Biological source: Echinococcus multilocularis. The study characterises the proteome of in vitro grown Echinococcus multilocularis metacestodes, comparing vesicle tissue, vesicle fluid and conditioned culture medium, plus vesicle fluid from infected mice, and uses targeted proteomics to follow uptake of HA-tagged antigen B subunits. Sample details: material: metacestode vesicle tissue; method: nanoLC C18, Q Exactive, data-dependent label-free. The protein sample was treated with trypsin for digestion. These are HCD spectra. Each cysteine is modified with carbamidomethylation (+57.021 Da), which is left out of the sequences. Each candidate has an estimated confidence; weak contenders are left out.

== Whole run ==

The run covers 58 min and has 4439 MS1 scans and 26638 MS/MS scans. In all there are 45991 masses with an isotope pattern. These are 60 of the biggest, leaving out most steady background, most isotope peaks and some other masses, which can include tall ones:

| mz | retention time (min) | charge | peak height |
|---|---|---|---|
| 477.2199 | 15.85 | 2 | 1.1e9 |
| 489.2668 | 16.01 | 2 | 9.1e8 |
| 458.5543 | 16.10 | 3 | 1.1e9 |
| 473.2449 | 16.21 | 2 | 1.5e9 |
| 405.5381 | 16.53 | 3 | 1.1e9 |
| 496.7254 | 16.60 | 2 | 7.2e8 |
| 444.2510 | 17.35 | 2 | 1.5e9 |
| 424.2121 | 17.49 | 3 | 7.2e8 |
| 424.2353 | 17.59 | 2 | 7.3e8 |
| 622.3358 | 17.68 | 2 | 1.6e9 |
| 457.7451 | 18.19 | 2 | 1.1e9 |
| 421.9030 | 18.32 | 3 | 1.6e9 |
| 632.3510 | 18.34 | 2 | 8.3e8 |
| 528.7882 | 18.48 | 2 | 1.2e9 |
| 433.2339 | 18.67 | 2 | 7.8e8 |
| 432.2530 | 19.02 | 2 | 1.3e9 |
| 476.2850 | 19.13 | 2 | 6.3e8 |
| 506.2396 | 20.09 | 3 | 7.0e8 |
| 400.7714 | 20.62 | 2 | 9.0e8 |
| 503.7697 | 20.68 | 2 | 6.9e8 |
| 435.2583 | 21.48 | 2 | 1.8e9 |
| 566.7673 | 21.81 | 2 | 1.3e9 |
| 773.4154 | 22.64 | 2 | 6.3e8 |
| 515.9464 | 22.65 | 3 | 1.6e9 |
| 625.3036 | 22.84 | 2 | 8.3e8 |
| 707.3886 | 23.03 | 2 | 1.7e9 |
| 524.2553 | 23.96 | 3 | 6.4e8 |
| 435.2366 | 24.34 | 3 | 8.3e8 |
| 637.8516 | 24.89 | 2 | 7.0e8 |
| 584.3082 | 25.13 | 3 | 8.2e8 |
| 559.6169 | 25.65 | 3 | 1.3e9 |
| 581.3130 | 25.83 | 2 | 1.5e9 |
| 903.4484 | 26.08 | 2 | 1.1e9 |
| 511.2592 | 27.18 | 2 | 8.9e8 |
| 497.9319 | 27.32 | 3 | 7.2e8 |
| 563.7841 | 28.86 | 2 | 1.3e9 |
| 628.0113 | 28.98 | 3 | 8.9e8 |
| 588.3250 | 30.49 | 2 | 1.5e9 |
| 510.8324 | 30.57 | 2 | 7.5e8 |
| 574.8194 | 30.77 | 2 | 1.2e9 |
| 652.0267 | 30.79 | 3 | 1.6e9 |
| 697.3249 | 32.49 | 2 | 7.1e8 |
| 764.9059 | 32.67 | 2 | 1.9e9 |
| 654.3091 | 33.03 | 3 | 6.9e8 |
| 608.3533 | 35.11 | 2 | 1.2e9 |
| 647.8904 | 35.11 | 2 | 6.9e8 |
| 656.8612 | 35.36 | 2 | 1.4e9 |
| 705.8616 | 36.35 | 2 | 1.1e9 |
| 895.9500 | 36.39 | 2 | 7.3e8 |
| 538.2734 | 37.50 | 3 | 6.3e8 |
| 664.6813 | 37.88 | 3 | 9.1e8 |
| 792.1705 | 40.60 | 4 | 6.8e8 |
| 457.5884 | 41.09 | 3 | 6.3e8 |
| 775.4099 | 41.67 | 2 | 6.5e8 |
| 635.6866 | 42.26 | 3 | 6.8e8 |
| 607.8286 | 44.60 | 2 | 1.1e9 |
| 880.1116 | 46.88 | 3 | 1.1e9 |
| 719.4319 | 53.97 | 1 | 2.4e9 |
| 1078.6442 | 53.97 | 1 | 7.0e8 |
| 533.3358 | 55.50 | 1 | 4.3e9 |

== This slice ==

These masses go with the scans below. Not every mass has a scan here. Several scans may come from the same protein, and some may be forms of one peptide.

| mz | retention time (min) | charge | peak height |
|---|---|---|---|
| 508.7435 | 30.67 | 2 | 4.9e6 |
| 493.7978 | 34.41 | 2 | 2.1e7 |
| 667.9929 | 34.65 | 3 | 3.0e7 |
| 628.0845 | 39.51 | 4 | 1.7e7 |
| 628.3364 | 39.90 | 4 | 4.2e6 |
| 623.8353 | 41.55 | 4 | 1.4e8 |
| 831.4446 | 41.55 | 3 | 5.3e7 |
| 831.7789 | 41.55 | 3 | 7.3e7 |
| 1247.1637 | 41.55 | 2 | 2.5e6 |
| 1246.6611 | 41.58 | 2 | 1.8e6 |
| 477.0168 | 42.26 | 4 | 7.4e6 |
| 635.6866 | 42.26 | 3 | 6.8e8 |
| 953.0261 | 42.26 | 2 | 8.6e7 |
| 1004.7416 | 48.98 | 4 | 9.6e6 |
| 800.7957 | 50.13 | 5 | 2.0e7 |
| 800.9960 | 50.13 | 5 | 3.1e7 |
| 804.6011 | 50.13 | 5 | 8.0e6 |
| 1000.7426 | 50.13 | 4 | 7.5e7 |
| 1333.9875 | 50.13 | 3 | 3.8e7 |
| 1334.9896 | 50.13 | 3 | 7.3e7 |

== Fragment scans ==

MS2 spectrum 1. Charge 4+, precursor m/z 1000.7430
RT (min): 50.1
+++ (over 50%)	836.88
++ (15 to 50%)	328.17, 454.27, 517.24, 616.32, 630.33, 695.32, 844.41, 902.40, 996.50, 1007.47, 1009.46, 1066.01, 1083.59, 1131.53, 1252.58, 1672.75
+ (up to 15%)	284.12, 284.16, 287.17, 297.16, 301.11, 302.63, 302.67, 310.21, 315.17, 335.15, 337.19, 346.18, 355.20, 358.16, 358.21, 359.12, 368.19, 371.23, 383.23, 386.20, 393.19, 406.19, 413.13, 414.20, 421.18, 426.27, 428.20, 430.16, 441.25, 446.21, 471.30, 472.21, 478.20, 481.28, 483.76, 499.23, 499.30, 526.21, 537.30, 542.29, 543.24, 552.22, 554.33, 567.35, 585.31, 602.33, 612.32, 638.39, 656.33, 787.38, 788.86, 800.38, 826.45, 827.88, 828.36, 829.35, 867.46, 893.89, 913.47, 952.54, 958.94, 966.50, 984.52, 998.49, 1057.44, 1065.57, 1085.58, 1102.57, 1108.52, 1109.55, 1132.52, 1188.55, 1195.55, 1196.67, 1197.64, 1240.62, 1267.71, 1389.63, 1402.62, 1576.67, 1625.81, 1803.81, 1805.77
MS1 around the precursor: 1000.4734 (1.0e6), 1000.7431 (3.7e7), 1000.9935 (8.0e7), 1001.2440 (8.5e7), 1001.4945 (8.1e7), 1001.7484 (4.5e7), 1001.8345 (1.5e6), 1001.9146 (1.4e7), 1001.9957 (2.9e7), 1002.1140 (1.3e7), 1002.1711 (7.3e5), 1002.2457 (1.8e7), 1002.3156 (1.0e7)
Assigned peaks: 335.15 y2, 406.19 y3, 616.32 y5, 787.38 y7, 844.41 y8, 1007.47 y9, 1108.52 y10, 1195.55 y11, 1252.58 y12, 1389.63 y13, 695.32 y13^2+, 1672.75 y16, 836.88 y16^2+, 902.40 y17^2+, 958.94 y18^2+, 1009.46 y19^2+, 1066.01 y20^2+, 1131.53 y21^2+, 386.20 b5, 630.33 b7, 826.45 b9, 984.52 b11, 1083.59 b12, 1196.67 b13, 1267.71 b14, 1625.81 b17, 414.20 y8-NH3^2+, 827.88 y16-H2O^2+, 828.36 y16-NH3^2+, 893.89 y17-NH3^2+, 368.19 b5-H2O, 481.28 b6-H2O, 612.32 b7-H2O, 966.50 b11-H2O, 1065.57 b12-H2O, 358.21 a5, 602.33 a7, 284.12 int. PGE, 284.16 int. PVS, 301.11 int. AND, 315.17 int. LSGG, 328.17 int. MPV, 346.18 int. MLT, 355.20 int. PVSA, 358.16 int. DEI, 359.12 int. NDE, 371.23 int. SAVL, 421.18 int. PGEH, 430.16 int. ANDE, 441.25 int. LMPV, 454.27 int. PVSAV, 478.20 int. PGEHG
Candidates, best first:
#1 ALSGGLMPVSAVLANDEIMLTIMPGEHGSTYGGNPLACR (99%)
Source protein: Ornithine aminotransferase (EmuJ_001032200, U6I0U1)

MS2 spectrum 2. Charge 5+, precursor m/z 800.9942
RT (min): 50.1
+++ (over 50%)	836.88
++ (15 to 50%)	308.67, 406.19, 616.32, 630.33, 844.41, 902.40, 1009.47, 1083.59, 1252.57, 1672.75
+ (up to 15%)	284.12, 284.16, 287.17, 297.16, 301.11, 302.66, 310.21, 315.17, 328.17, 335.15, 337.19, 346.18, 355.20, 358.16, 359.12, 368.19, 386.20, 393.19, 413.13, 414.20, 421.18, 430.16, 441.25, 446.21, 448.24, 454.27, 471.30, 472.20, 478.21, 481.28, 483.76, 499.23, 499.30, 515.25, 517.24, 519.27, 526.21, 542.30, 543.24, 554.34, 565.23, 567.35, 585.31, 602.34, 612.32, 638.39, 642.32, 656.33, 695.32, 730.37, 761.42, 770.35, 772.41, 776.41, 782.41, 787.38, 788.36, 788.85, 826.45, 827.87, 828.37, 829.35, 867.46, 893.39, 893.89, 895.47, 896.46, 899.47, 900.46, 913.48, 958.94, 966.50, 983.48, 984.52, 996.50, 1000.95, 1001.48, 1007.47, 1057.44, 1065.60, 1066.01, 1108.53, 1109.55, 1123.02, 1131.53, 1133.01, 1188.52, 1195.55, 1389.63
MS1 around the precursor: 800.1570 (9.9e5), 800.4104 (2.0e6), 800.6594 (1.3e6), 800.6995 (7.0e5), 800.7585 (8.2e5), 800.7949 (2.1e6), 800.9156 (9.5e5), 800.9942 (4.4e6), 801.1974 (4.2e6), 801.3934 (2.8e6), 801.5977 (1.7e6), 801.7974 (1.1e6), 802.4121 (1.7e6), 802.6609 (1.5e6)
Assigned peaks: 335.15 y2, 406.19 y3, 519.27 y4, 616.32 y5, 308.67 y5^2+, 730.37 y6, 787.38 y7, 844.41 y8, 1007.47 y9, 1108.53 y10, 1195.55 y11, 1252.57 y12, 1389.63 y13, 695.32 y13^2+, 1672.75 y16, 836.88 y16^2+, 902.40 y17^2+, 958.94 y18^2+, 1009.47 y19^2+, 1066.01 y20^2+, 1131.53 y21^2+, 386.20 b5, 630.33 b7, 826.45 b9, 913.48 b10, 984.52 b11, 1083.59 b12, 414.20 y8-NH3^2+, 827.87 y16-H2O^2+, 828.37 y16-NH3^2+, 893.39 y17-H2O^2+, 893.89 y17-NH3^2+, 1000.95 y19-NH3^2+, 1123.02 y21-NH3^2+, 368.19 b5-H2O, 481.28 b6-H2O, 612.32 b7-H2O, 895.47 b10-H2O, 966.50 b11-H2O, 602.34 a7, 284.12 int. PGE, 284.16 int. PVS, 301.11 int. AND, 315.17 int. LSGG, 328.17 int. MPV, 346.18 int. MLT, 355.20 int. PVSA, 358.16 int. DEI, 359.12 int. NDE, 421.18 int. PGEH, 430.16 int. ANDE, 441.25 int. LMPV, 454.27 int. PVSAV, 472.20 int. NDEI, 478.21 int. PGEHG, 565.23 int. PGEHGS, 567.35 int. PVSAVL
Candidates, best first:
#1 ALSGGLMPVSAVLANDEIMLTIMPGEHGSTYGGNPLACR with an M+1 precursor (85%)
#2 ALSGGLMPVSAVLAN(+0.98)DEIMLTIMPGEHGSTYGGNPLACR (15%)
Source protein: Ornithine aminotransferase (EmuJ_001032200, U6I0U1)

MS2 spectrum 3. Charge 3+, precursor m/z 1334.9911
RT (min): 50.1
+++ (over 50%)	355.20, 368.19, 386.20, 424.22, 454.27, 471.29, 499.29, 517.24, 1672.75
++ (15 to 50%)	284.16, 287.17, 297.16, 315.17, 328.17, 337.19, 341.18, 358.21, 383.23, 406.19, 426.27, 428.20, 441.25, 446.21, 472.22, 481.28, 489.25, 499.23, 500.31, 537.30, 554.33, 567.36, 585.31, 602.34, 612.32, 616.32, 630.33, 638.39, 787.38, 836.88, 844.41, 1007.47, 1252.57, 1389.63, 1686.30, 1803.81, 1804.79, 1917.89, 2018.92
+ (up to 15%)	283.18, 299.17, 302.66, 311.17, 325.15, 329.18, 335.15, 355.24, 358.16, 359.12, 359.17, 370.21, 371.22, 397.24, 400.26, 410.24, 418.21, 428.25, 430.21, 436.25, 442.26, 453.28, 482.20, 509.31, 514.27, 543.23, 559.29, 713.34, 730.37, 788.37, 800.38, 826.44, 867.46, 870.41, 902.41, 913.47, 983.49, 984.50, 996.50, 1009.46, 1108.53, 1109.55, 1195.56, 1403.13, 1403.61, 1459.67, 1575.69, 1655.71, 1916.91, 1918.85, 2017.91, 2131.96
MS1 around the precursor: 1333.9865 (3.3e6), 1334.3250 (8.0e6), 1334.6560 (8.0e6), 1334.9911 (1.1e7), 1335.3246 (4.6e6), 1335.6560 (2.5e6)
Assigned peaks: 335.15 y2, 406.19 y3, 616.32 y5, 730.37 y6, 787.38 y7, 844.41 y8, 1007.47 y9, 1108.53 y10, 1195.56 y11, 1252.57 y12, 1389.63 y13, 1575.69 y15, 1672.75 y16, 836.88 y16^2+, 1803.81 y17, 902.41 y17^2+, 1916.91 y18, 2017.91 y19, 1009.46 y19^2+, 1403.13 y26^2+, 1459.67 y27^2+, 1686.30 y32^2+, 329.18 b4, 386.20 b5, 499.29 b6, 630.33 b7, 826.44 b9, 913.47 b10, 984.50 b11, 713.34 y6-NH3, 1655.71 y16-NH3, 311.17 b4-H2O, 368.19 b5-H2O, 481.28 b6-H2O, 612.32 b7-H2O, 358.21 a5, 471.29 a6, 602.34 a7, 284.16 int. PVS, 315.17 int. LSGG, 328.17 int. MPV, 355.20 int. PVSA, 355.24 int. AVLA, 358.16 int. DEI, 359.17 int. GGLM, 454.27 int. PVSAV, 2018.92 y19 M+1
Candidates, best first:
#1 ALSGGLMPVSAVLAN(+0.98)DEIMLTIMPGEHGSTYGGNPLACR with an M+2 precursor (75%)
#2 ALSGGLMPVSAVLANDEIMLTIMPGEHGSTYGGNPLACR with an M+3 precursor (15%)
Source protein: Ornithine aminotransferase (EmuJ_001032200, U6I0U1)

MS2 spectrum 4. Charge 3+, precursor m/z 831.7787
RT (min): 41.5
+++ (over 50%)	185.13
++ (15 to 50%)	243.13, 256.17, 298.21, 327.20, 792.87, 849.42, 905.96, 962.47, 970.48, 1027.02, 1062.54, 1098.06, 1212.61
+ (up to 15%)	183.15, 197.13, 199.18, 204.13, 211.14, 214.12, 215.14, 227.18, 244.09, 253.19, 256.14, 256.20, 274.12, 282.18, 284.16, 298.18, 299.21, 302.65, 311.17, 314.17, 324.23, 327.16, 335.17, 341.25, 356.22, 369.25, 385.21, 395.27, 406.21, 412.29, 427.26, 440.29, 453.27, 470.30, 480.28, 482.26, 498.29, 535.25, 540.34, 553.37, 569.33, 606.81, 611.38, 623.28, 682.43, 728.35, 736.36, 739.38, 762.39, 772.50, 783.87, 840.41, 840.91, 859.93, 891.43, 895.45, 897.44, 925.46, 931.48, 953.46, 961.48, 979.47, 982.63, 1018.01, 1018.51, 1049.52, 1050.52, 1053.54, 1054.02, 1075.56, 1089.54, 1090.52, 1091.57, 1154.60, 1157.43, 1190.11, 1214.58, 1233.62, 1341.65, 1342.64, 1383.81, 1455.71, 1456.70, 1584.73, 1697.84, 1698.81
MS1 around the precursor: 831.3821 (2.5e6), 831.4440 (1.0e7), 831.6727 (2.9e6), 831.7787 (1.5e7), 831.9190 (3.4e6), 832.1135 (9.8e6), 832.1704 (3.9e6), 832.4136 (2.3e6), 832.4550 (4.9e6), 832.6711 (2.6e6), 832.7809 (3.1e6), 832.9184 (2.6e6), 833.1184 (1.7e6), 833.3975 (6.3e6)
Assigned peaks: 204.13 y2, 335.17 y3, 406.21 y4, 535.25 y5, 762.39 y7, 891.43 y8, 962.47 y9, 1075.56 y10, 1212.61 y11, 606.81 y11^2+, 1341.65 y12, 1455.71 y13, 728.35 y13^2+, 1584.73 y14, 792.87 y14^2+, 1697.84 y15, 849.42 y15^2+, 905.96 y16^2+, 970.48 y17^2+, 1027.02 y18^2+, 1062.54 y19^2+, 1098.06 y20^2+, 1154.60 y21^2+, 1190.11 y22^2+, 185.13 b2, 298.21 b3, 369.25 b4, 440.29 b5, 553.37 b6, 783.87 y14-H2O^2+, 840.41 y15-H2O^2+, 840.91 y15-NH3^2+, 897.44 y16-NH3^2+, 961.48 y17-H2O^2+, 1018.01 y18-H2O^2+, 1018.51 y18-NH3^2+, 1053.54 y19-H2O^2+, 1054.02 y19-NH3^2+, 1089.54 y20-NH3^2+, 341.25 a4, 412.29 a5, 199.18 int. IL-CO, 215.14 int. LE-CO, 227.18 int. IL, 243.13 int. LE, 244.09 int. EN, 256.17 int. ALA, 314.17 int. ALE, 327.20 int. ALAA, 356.22 int. LEI, 385.21 int. AALE, 427.26 int. ALEI
Candidates, best first:
#1 IALAALEILENEHLAERAEAMGK with an M+1 precursor (99%)
Source protein: Ornithine aminotransferase (EmuJ_001032200, U6I0U1)

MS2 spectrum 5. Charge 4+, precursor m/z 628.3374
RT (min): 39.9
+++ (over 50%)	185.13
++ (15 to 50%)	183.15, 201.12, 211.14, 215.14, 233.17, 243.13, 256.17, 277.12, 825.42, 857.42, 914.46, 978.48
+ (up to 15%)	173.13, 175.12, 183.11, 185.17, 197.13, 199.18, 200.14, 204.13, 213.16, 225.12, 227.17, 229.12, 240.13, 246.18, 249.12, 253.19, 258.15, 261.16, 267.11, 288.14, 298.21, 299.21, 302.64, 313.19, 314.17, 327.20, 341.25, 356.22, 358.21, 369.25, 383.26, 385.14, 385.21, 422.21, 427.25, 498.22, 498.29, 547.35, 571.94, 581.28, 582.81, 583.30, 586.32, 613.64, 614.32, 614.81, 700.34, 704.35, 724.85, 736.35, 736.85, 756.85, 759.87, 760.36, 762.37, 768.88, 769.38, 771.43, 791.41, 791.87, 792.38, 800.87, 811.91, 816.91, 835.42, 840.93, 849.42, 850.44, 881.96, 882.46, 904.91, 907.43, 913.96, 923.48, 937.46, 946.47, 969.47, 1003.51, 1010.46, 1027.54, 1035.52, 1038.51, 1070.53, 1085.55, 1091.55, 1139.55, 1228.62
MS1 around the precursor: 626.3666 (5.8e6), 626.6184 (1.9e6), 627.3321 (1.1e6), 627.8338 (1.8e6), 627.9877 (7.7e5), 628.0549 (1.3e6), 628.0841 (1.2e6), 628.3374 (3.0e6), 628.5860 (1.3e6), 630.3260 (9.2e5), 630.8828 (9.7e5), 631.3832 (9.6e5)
Assigned peaks: 204.13 y2, 422.21 y4, 907.43 y8, 978.48 y9, 1091.55 y10, 1228.62 y11, 614.81 y11^2+, 736.35 y13^2+, 800.87 y14^2+, 857.42 y15^2+, 571.94 y15^3+, 913.96 y16^2+, 1070.53 y19^2+, 185.13 b2, 298.21 b3, 369.25 b4, 358.21 y4-CH4SO, 302.64 y6-H2O^2+, 914.46 y9-CH4SO, 582.81 y11-CH4SO^2+, 704.35 y13-CH4SO^2+, 768.88 y14-CH4SO^2+, 791.87 y14-H2O^2+, 825.42 y15-CH4SO^2+, 881.96 y16-CH4SO^2+, 969.47 y17-H2O^2+, 341.25 a4, 256.17 int. ALA, 314.17 int. ALE, 327.20 int. ALAA, 356.22 int. LEI, 385.21 int. AALE, 427.25 int. ALEI, 769.38 y14-CH4SO^2+ M+1, 882.46 y16-CH4SO^2+ M+1
Candidates, best first:
#1 IALAALEILENEHLAERAEAM(+15.99)GK with an M+2 precursor (99%)
Source protein: Ornithine aminotransferase (EmuJ_001032200, U6I0U1)

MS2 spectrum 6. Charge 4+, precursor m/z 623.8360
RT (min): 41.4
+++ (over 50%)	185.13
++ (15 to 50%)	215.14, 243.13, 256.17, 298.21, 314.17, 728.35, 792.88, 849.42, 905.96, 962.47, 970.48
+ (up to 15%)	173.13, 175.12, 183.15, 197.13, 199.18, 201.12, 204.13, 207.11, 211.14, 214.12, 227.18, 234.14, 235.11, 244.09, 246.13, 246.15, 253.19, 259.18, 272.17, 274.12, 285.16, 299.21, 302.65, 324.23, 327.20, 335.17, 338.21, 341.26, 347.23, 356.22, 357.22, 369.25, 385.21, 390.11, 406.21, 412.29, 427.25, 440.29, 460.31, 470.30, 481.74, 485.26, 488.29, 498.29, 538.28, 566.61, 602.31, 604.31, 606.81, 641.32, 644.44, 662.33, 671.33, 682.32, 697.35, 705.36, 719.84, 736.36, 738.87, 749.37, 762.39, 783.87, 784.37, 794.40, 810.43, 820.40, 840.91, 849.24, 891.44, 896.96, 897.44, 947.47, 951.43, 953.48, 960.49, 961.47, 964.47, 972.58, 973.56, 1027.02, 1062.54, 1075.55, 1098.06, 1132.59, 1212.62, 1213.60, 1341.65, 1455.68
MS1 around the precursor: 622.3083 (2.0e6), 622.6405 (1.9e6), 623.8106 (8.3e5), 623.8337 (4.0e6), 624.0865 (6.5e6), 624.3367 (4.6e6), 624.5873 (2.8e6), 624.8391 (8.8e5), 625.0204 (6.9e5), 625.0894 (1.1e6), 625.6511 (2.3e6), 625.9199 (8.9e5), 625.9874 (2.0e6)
Assigned peaks: 204.13 y2, 335.17 y3, 406.21 y4, 762.39 y7, 891.44 y8, 962.47 y9, 481.74 y9^2+, 1075.55 y10, 538.28 y10^2+, 1212.62 y11, 606.81 y11^2+, 1341.65 y12, 671.33 y12^2+, 728.35 y13^2+, 792.88 y14^2+, 849.42 y15^2+, 566.61 y15^3+, 905.96 y16^2+, 604.31 y16^3+, 970.48 y17^2+, 1027.02 y18^2+, 1062.54 y19^2+, 1098.06 y20^2+, 185.13 b2, 298.21 b3, 369.25 b4, 440.29 b5, 662.33 y12-H2O^2+, 719.84 y13-NH3^2+, 783.87 y14-H2O^2+, 896.96 y16-H2O^2+, 897.44 y16-NH3^2+, 961.47 y17-H2O^2+, 341.26 a4, 412.29 a5, 199.18 int. IL-CO, 215.14 int. LE-CO, 227.18 int. IL, 243.13 int. LE, 244.09 int. EN, 256.17 int. ALA, 314.17 int. ALE, 327.20 int. ALAA, 338.21 int. LEI-H2O, 356.22 int. LEI, 385.21 int. AALE, 427.25 int. ALEI, 485.26 int. EILE, 784.37 y14-H2O^2+ M+1
Candidates, best first:
#1 IALAALEILENEHLAERAEAMGK (99%)
Source protein: Ornithine aminotransferase (EmuJ_001032200, U6I0U1)

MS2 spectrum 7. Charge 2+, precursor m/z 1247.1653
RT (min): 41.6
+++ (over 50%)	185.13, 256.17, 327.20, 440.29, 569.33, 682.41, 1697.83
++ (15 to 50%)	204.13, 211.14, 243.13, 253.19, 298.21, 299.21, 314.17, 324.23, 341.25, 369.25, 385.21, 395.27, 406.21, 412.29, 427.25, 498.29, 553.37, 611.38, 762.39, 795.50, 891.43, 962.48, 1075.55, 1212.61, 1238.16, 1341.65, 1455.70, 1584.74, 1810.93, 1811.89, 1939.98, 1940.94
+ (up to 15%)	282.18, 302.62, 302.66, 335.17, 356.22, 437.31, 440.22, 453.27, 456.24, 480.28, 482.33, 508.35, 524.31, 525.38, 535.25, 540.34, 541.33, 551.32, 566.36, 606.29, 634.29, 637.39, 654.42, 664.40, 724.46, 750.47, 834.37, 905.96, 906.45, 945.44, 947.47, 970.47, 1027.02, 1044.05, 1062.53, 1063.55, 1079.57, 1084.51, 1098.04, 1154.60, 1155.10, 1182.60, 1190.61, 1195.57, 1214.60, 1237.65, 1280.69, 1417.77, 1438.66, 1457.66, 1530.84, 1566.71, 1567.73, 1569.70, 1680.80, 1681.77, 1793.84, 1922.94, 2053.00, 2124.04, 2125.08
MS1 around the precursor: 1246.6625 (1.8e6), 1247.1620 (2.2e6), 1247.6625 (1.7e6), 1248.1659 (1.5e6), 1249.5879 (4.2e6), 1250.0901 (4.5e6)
Assigned peaks: 204.13 y2, 335.17 y3, 406.21 y4, 535.25 y5, 606.29 y6, 762.39 y7, 891.43 y8, 962.48 y9, 1075.55 y10, 1212.61 y11, 1341.65 y12, 1455.70 y13, 1584.74 y14, 1697.83 y15, 1810.93 y16, 905.96 y16^2+, 1939.98 y17, 970.47 y17^2+, 1027.02 y18^2+, 2124.04 y19, 1062.53 y19^2+, 1098.04 y20^2+, 1154.60 y21^2+, 185.13 b2, 298.21 b3, 369.25 b4, 440.29 b5, 553.37 b6, 682.41 b7, 795.50 b8, 1280.69 b12, 1417.77 b13, 1530.84 b14, 1044.05 b19^2+, 1079.57 b20^2+, 945.44 y9-NH3, 1195.57 y11-NH3, 1438.66 y13-NH3, 1566.71 y14-H2O, 1567.73 y14-NH3, 1680.80 y15-NH3, 1922.94 y17-NH3, 664.40 b7-H2O, 341.25 a4, 412.29 a5, 525.38 a6, 654.42 a7, 1237.65 parent-H2O^2+, 1238.16 parent-NH3^2+, 243.13 int. LE, 256.17 int. ALA, 314.17 int. ALE, 327.20 int. ALAA, 356.22 int. LEI, 385.21 int. AALE, 427.25 int. ALEI, 1155.10 y21^2+ M+1
Candidates, best first:
#1 IALAALEILENEHLAERAEAMGK with an M+1 precursor (99%)
Source protein: Ornithine aminotransferase (EmuJ_001032200, U6I0U1)

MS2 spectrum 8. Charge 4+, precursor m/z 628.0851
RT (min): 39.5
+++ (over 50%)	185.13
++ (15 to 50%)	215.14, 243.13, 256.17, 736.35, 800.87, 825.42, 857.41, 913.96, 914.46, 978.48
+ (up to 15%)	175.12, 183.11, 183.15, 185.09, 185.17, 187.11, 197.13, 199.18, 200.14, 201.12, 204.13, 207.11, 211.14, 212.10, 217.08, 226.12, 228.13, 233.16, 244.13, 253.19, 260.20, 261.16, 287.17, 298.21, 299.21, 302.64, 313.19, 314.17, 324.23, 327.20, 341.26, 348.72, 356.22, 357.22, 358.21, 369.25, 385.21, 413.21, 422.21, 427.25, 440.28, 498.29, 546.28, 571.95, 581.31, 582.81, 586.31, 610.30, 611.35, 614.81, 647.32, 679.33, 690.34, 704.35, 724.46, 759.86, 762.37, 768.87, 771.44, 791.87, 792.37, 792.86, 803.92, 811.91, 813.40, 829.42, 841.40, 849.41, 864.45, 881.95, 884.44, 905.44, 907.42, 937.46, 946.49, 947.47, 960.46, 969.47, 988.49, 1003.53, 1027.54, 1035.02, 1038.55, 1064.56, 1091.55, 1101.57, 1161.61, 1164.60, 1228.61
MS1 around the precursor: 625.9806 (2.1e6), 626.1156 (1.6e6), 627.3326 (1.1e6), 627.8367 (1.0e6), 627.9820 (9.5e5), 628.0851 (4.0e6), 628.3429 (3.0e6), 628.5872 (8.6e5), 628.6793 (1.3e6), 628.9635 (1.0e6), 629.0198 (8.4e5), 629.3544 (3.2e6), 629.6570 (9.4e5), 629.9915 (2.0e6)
Assigned peaks: 204.13 y2, 422.21 y4, 907.42 y8, 1091.55 y10, 546.28 y10^2+, 1228.61 y11, 614.81 y11^2+, 679.33 y12^2+, 736.35 y13^2+, 800.87 y14^2+, 857.41 y15^2+, 571.95 y15^3+, 913.96 y16^2+, 1035.02 y18^2+, 690.34 y18^3+, 185.13 b2, 298.21 b3, 369.25 b4, 440.28 b5, 187.11 y2-NH3, 287.17 y3-CH4SO, 358.21 y4-CH4SO, 302.64 y6-H2O^2+, 960.46 y9-H2O, 582.81 y11-CH4SO^2+, 704.35 y13-CH4SO^2+, 768.87 y14-CH4SO^2+, 791.87 y14-H2O^2+, 792.37 y14-NH3^2+, 825.42 y15-CH4SO^2+, 905.44 y16-NH3^2+, 969.47 y17-H2O^2+, 341.26 a4, 256.17 int. ALA, 314.17 int. ALE, 327.20 int. ALAA, 356.22 int. LEI, 385.21 int. AALE, 427.25 int. ALEI, 914.46 y16^2+ M+1
Candidates, best first:
#1 IALAALEILENEHLAERAEAM(+15.99)GK with an M+1 precursor (99%)
Source protein: Ornithine aminotransferase (EmuJ_001032200, U6I0U1)

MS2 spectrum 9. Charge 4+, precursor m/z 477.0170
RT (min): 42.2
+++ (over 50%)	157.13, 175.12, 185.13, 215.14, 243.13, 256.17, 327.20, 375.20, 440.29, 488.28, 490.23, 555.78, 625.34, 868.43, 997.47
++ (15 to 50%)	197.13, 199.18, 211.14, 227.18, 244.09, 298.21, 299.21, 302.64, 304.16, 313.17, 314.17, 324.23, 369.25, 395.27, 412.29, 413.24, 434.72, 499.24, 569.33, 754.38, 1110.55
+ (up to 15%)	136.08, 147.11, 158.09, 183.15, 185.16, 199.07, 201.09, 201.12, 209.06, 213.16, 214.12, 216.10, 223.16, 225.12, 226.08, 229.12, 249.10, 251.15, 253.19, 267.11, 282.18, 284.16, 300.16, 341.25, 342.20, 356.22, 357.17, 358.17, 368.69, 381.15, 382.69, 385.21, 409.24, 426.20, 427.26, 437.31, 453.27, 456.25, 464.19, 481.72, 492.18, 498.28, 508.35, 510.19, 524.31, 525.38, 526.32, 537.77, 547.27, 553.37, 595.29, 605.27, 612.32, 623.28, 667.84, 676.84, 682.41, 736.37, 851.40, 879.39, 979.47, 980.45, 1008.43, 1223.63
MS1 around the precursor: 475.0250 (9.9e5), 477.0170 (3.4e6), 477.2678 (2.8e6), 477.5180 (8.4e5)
Compared with scan 6, this peptide measures about 587.28 Da lighter. Recurring here: scan 6's b2, b3, b4 and b5. Moved by the same mass: scan 6's y7 to 175.12 (y1 here), y8 to 304.16 (y2 here), y9 to 375.20 (y3 here), y10 to 488.28 (y4 here), y11 to 625.34 (y5 here).
Assigned peaks: 175.12 y1, 304.16 y2, 375.20 y3, 488.28 y4, 625.34 y5, 313.17 y5^2+, 754.38 y6, 868.43 y7, 434.72 y7^2+, 997.47 y8, 499.24 y8^2+, 1110.55 y9, 555.78 y9^2+, 1223.63 y10, 612.32 y10^2+, 676.84 y11^2+, 185.13 b2, 298.21 b3, 369.25 b4, 440.29 b5, 553.37 b6, 682.41 b7, 158.09 y1-NH3, 358.17 y3-NH3, 368.69 y6-H2O^2+, 851.40 y7-NH3, 426.20 y7-NH3^2+, 979.47 y8-H2O, 980.45 y8-NH3, 490.23 y8-H2O^2+, 547.27 y9-NH3^2+, 667.84 y11-H2O^2+, 157.13 a2, 341.25 a4, 412.29 a5, 525.38 a6, 199.18 int. IL-CO, 201.09 int. AE, 215.14 int. LE-CO, 216.10 int. EN-CO, 223.16 int. HL-CO, 225.12 int. LE-H2O, 226.08 int. EN-H2O, 227.18 int. IL, 243.13 int. LE, 244.09 int. EN, 249.10 int. EH-H2O, 251.15 int. HL, 256.17 int. ALA, 267.11 int. EH, 314.17 int. ALE, 327.20 int. ALAA, 356.22 int. LEI, 357.17 int. LEN, 381.15 int. NEH, 385.21 int. AALE, 427.26 int. ALEI, 510.19 int. ENEH
Candidates, best first:
#1 IALAALEILENEHLAER (99%)
Source protein: Ornithine aminotransferase (EmuJ_001032200, U6I0U1)

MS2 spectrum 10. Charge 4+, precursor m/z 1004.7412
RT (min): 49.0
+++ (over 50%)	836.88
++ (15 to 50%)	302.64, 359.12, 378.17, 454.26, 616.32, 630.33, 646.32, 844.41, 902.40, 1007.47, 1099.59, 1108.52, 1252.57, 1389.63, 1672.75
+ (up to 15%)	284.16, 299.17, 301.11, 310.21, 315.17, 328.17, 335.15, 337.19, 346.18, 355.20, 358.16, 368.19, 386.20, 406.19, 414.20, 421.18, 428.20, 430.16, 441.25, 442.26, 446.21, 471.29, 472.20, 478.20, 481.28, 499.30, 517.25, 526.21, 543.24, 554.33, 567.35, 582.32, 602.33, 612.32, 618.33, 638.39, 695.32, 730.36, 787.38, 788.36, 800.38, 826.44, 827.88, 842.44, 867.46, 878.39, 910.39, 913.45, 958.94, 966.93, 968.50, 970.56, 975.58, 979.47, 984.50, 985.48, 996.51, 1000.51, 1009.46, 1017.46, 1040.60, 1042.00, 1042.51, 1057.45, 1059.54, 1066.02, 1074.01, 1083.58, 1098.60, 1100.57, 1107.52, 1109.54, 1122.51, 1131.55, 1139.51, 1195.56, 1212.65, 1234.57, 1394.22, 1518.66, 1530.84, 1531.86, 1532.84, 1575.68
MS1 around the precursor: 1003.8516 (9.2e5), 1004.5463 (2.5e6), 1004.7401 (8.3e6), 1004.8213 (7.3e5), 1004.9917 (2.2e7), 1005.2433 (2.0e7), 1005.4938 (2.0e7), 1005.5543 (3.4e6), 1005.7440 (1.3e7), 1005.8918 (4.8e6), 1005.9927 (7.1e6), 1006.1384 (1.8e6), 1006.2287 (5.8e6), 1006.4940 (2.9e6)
Assigned peaks: 335.15 y2, 406.19 y3, 616.32 y5, 730.36 y6, 787.38 y7, 844.41 y8, 1007.47 y9, 1108.52 y10, 1195.56 y11, 1252.57 y12, 1389.63 y13, 695.32 y13^2+, 1518.66 y14, 1575.68 y15, 788.36 y15^2+, 1672.75 y16, 836.88 y16^2+, 902.40 y17^2+, 958.94 y18^2+, 1009.46 y19^2+, 1066.02 y20^2+, 386.20 b5, 646.32 b7, 842.44 b9, 1000.51 b11, 1099.59 b12, 1212.65 b13, 414.20 y8-NH3^2+, 1234.57 y12-H2O, 827.88 y16-H2O^2+, 1122.51 y21-H2O^2+, 368.19 b5-H2O, 481.28 b6-H2O, 582.32 b7-CH4SO, 618.33 a7, 284.16 int. PVS, 299.17 int. LAN, 301.11 int. AND, 315.17 int. LSGG, 328.17 int. MLT-H2O, 346.18 int. MLT, 355.20 int. PVSA, 358.16 int. DEI, 359.12 int. NDE, 421.18 int. PGEH, 430.16 int. ANDE, 454.26 int. PVSAV, 472.20 int. NDEI, 478.20 int. PGEHG, 567.35 int. PVSAVL
Candidates, best first:
#1 ALSGGLM(+15.99)PVSAVLANDEIMLTIMPGEHGSTYGGNPLACR (40%)
#2 ALSGGLMPVSAVLANDEIM(+15.99)LTIMPGEHGSTYGGNPLACR (35%)
#3 ALSGGLMPVSAVLANDEIMLTIM(+15.99)PGEHGSTYGGNPLACR (20%)
Source protein: Ornithine aminotransferase (EmuJ_001032200, U6I0U1)

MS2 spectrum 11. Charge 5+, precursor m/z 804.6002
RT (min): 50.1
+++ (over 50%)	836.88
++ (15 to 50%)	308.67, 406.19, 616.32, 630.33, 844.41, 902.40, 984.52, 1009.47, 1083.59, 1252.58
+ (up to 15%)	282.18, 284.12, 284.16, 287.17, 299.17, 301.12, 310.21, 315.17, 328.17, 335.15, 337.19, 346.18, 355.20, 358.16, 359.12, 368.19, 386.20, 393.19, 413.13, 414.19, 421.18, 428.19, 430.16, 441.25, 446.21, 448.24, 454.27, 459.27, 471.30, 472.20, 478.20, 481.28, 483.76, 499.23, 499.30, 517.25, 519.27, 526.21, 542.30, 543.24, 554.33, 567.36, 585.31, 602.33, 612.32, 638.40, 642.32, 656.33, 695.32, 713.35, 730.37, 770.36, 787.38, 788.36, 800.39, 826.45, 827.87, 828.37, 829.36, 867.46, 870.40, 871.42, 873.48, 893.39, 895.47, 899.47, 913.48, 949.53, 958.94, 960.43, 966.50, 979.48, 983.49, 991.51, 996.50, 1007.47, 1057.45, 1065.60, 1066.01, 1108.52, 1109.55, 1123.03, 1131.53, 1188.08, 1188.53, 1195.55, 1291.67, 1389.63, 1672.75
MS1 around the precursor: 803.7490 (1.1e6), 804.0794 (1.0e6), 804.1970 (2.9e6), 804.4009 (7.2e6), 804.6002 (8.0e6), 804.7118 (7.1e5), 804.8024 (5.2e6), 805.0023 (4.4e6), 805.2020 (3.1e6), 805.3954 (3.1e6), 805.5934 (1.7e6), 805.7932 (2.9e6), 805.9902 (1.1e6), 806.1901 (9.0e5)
Assigned peaks: 335.15 y2, 406.19 y3, 519.27 y4, 616.32 y5, 308.67 y5^2+, 730.37 y6, 787.38 y7, 844.41 y8, 1007.47 y9, 1108.52 y10, 1195.55 y11, 1252.58 y12, 1389.63 y13, 695.32 y13^2+, 1672.75 y16, 836.88 y16^2+, 902.40 y17^2+, 958.94 y18^2+, 1009.47 y19^2+, 1066.01 y20^2+, 386.20 b5, 630.33 b7, 826.45 b9, 913.48 b10, 984.52 b11, 1083.59 b12, 713.35 y6-NH3, 770.36 y7-NH3, 414.19 y8-NH3^2+, 827.87 y16-H2O^2+, 828.37 y16-NH3^2+, 893.39 y17-H2O^2+, 368.19 b5-H2O, 481.28 b6-H2O, 612.32 b7-H2O, 895.47 b10-H2O, 966.50 b11-H2O, 602.33 a7, 800.39 parent-H2O^5+, 282.18 int. PLA, 284.12 int. PGE, 284.16 int. PVS, 299.17 int. LAN, 301.12 int. AND, 315.17 int. LSGG, 328.17 int. MPV, 346.18 int. TIM, 355.20 int. PVSA, 358.16 int. DEI, 359.12 int. NDE, 421.18 int. PGEH, 430.16 int. ANDE, 441.25 int. LMPV, 454.27 int. PVSAV, 472.20 int. NDEI, 478.20 int. PGEHG
Candidates, best first:
#1 ALSGGLMPVSAVLANDEIM(+15.99)LTIMPGEHGSTYGGNPLACR with an M+3 precursor (95%)
Source protein: Ornithine aminotransferase (EmuJ_001032200, U6I0U1)

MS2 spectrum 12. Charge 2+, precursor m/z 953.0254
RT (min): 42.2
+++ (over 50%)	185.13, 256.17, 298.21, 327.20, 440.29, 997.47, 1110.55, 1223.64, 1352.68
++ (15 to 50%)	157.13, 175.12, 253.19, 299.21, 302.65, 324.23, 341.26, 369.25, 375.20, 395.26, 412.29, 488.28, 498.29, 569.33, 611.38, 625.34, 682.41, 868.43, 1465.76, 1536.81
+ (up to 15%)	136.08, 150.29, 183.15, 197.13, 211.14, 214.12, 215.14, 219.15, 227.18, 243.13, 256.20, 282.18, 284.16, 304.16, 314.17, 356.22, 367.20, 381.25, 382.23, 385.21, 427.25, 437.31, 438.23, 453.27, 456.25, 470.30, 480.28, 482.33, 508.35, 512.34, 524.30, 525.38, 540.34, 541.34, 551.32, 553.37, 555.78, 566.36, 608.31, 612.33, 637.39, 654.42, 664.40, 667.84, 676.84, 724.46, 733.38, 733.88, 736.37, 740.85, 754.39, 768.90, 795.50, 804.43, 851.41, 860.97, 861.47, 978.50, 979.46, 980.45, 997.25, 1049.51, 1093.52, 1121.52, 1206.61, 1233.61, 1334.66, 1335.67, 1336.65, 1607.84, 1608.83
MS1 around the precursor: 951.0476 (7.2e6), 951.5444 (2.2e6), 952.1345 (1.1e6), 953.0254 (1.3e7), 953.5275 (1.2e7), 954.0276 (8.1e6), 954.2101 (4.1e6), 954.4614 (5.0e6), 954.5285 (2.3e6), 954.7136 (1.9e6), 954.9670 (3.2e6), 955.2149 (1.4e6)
The same neutral mass as scan 9, in a different charge state and at about the same time. Recurring here: scan 9's y6, y7, y8, y9, y9^2+, y10, y10^2+ and y11^2+.
Assigned peaks: 175.12 y1, 304.16 y2, 375.20 y3, 488.28 y4, 625.34 y5, 754.39 y6, 868.43 y7, 997.47 y8, 1110.55 y9, 555.78 y9^2+, 1223.64 y10, 612.33 y10^2+, 1352.68 y11, 676.84 y11^2+, 1465.76 y12, 733.38 y12^2+, 1536.81 y13, 768.90 y13^2+, 1607.84 y14, 804.43 y14^2+, 860.97 y15^2+, 185.13 b2, 298.21 b3, 369.25 b4, 440.29 b5, 553.37 b6, 682.41 b7, 795.50 b8, 608.31 y5-NH3, 736.37 y6-H2O, 851.41 y7-NH3, 979.46 y8-H2O, 980.45 y8-NH3, 1093.52 y9-NH3, 1206.61 y10-NH3, 1334.66 y11-H2O, 667.84 y11-H2O^2+, 664.40 b7-H2O, 157.13 a2, 341.26 a4, 412.29 a5, 525.38 a6, 654.42 a7, 215.14 int. LE-CO, 227.18 int. IL, 243.13 int. LE, 256.17 int. ALA, 314.17 int. ALE, 327.20 int. ALAA, 356.22 int. LEI, 385.21 int. AALE, 427.25 int. ALEI, 861.47 y15^2+ M+1, 1335.67 y11-H2O M+1
Candidates, best first:
#1 IALAALEILENEHLAER (99%)
Source protein: Ornithine aminotransferase (EmuJ_001032200, U6I0U1)

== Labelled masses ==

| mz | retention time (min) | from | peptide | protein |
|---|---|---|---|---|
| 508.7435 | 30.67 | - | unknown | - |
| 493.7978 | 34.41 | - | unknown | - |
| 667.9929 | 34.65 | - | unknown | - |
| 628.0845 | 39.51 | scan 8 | IALAALEILENEHLAERAEAM(+15.99)GK with an M+1 precursor | Ornithine aminotransferase (U6I0U1) |
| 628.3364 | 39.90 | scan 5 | IALAALEILENEHLAERAEAM(+15.99)GK with an M+2 precursor | Ornithine aminotransferase (U6I0U1) |
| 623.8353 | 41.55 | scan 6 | IALAALEILENEHLAERAEAMGK | Ornithine aminotransferase (U6I0U1) |
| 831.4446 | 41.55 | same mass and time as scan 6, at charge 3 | IALAALEILENEHLAERAEAMGK | Ornithine aminotransferase (U6I0U1) |
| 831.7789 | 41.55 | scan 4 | IALAALEILENEHLAERAEAMGK with an M+1 precursor | Ornithine aminotransferase (U6I0U1) |
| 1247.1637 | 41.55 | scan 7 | IALAALEILENEHLAERAEAMGK with an M+1 precursor | Ornithine aminotransferase (U6I0U1) |
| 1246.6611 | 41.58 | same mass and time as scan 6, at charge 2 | IALAALEILENEHLAERAEAMGK | Ornithine aminotransferase (U6I0U1) |
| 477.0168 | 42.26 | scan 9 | IALAALEILENEHLAER | Ornithine aminotransferase (U6I0U1) |
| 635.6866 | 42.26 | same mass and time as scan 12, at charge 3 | IALAALEILENEHLAER | Ornithine aminotransferase (U6I0U1) |
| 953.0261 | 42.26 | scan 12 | IALAALEILENEHLAER | Ornithine aminotransferase (U6I0U1) |
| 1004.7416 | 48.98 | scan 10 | ALSGGLM(+15.99)PVSAVLANDEIMLTIMPGEHGSTYGGNPLACR (site uncertain) | Ornithine aminotransferase (U6I0U1) |
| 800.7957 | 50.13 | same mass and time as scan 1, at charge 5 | ALSGGLMPVSAVLANDEIMLTIMPGEHGSTYGGNPLACR | Ornithine aminotransferase (U6I0U1) |
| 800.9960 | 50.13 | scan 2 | ALSGGLMPVSAVLANDEIMLTIMPGEHGSTYGGNPLACR with an M+1 precursor | Ornithine aminotransferase (U6I0U1) |
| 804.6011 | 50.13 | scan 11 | ALSGGLMPVSAVLANDEIM(+15.99)LTIMPGEHGSTYGGNPLACR with an M+3 precursor | Ornithine aminotransferase (U6I0U1) |
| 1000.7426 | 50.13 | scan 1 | ALSGGLMPVSAVLANDEIMLTIMPGEHGSTYGGNPLACR | Ornithine aminotransferase (U6I0U1) |
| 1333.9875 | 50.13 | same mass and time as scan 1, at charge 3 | ALSGGLMPVSAVLANDEIMLTIMPGEHGSTYGGNPLACR | Ornithine aminotransferase (U6I0U1) |
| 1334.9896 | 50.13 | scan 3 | ALSGGLMPVSAVLAN(+0.98)DEIMLTIMPGEHGSTYGGNPLACR with an M+2 precursor (uncertain) | Ornithine aminotransferase (U6I0U1) |

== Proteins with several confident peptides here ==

- Scans 1, 2, 3, 4, 5, 6, 7, 8, 9, 10, 11 and 12: 3 peptides of Ornithine aminotransferase (EmuJ_001032200, U6I0U1). These scans cover residues 265-326 of its 412 residues.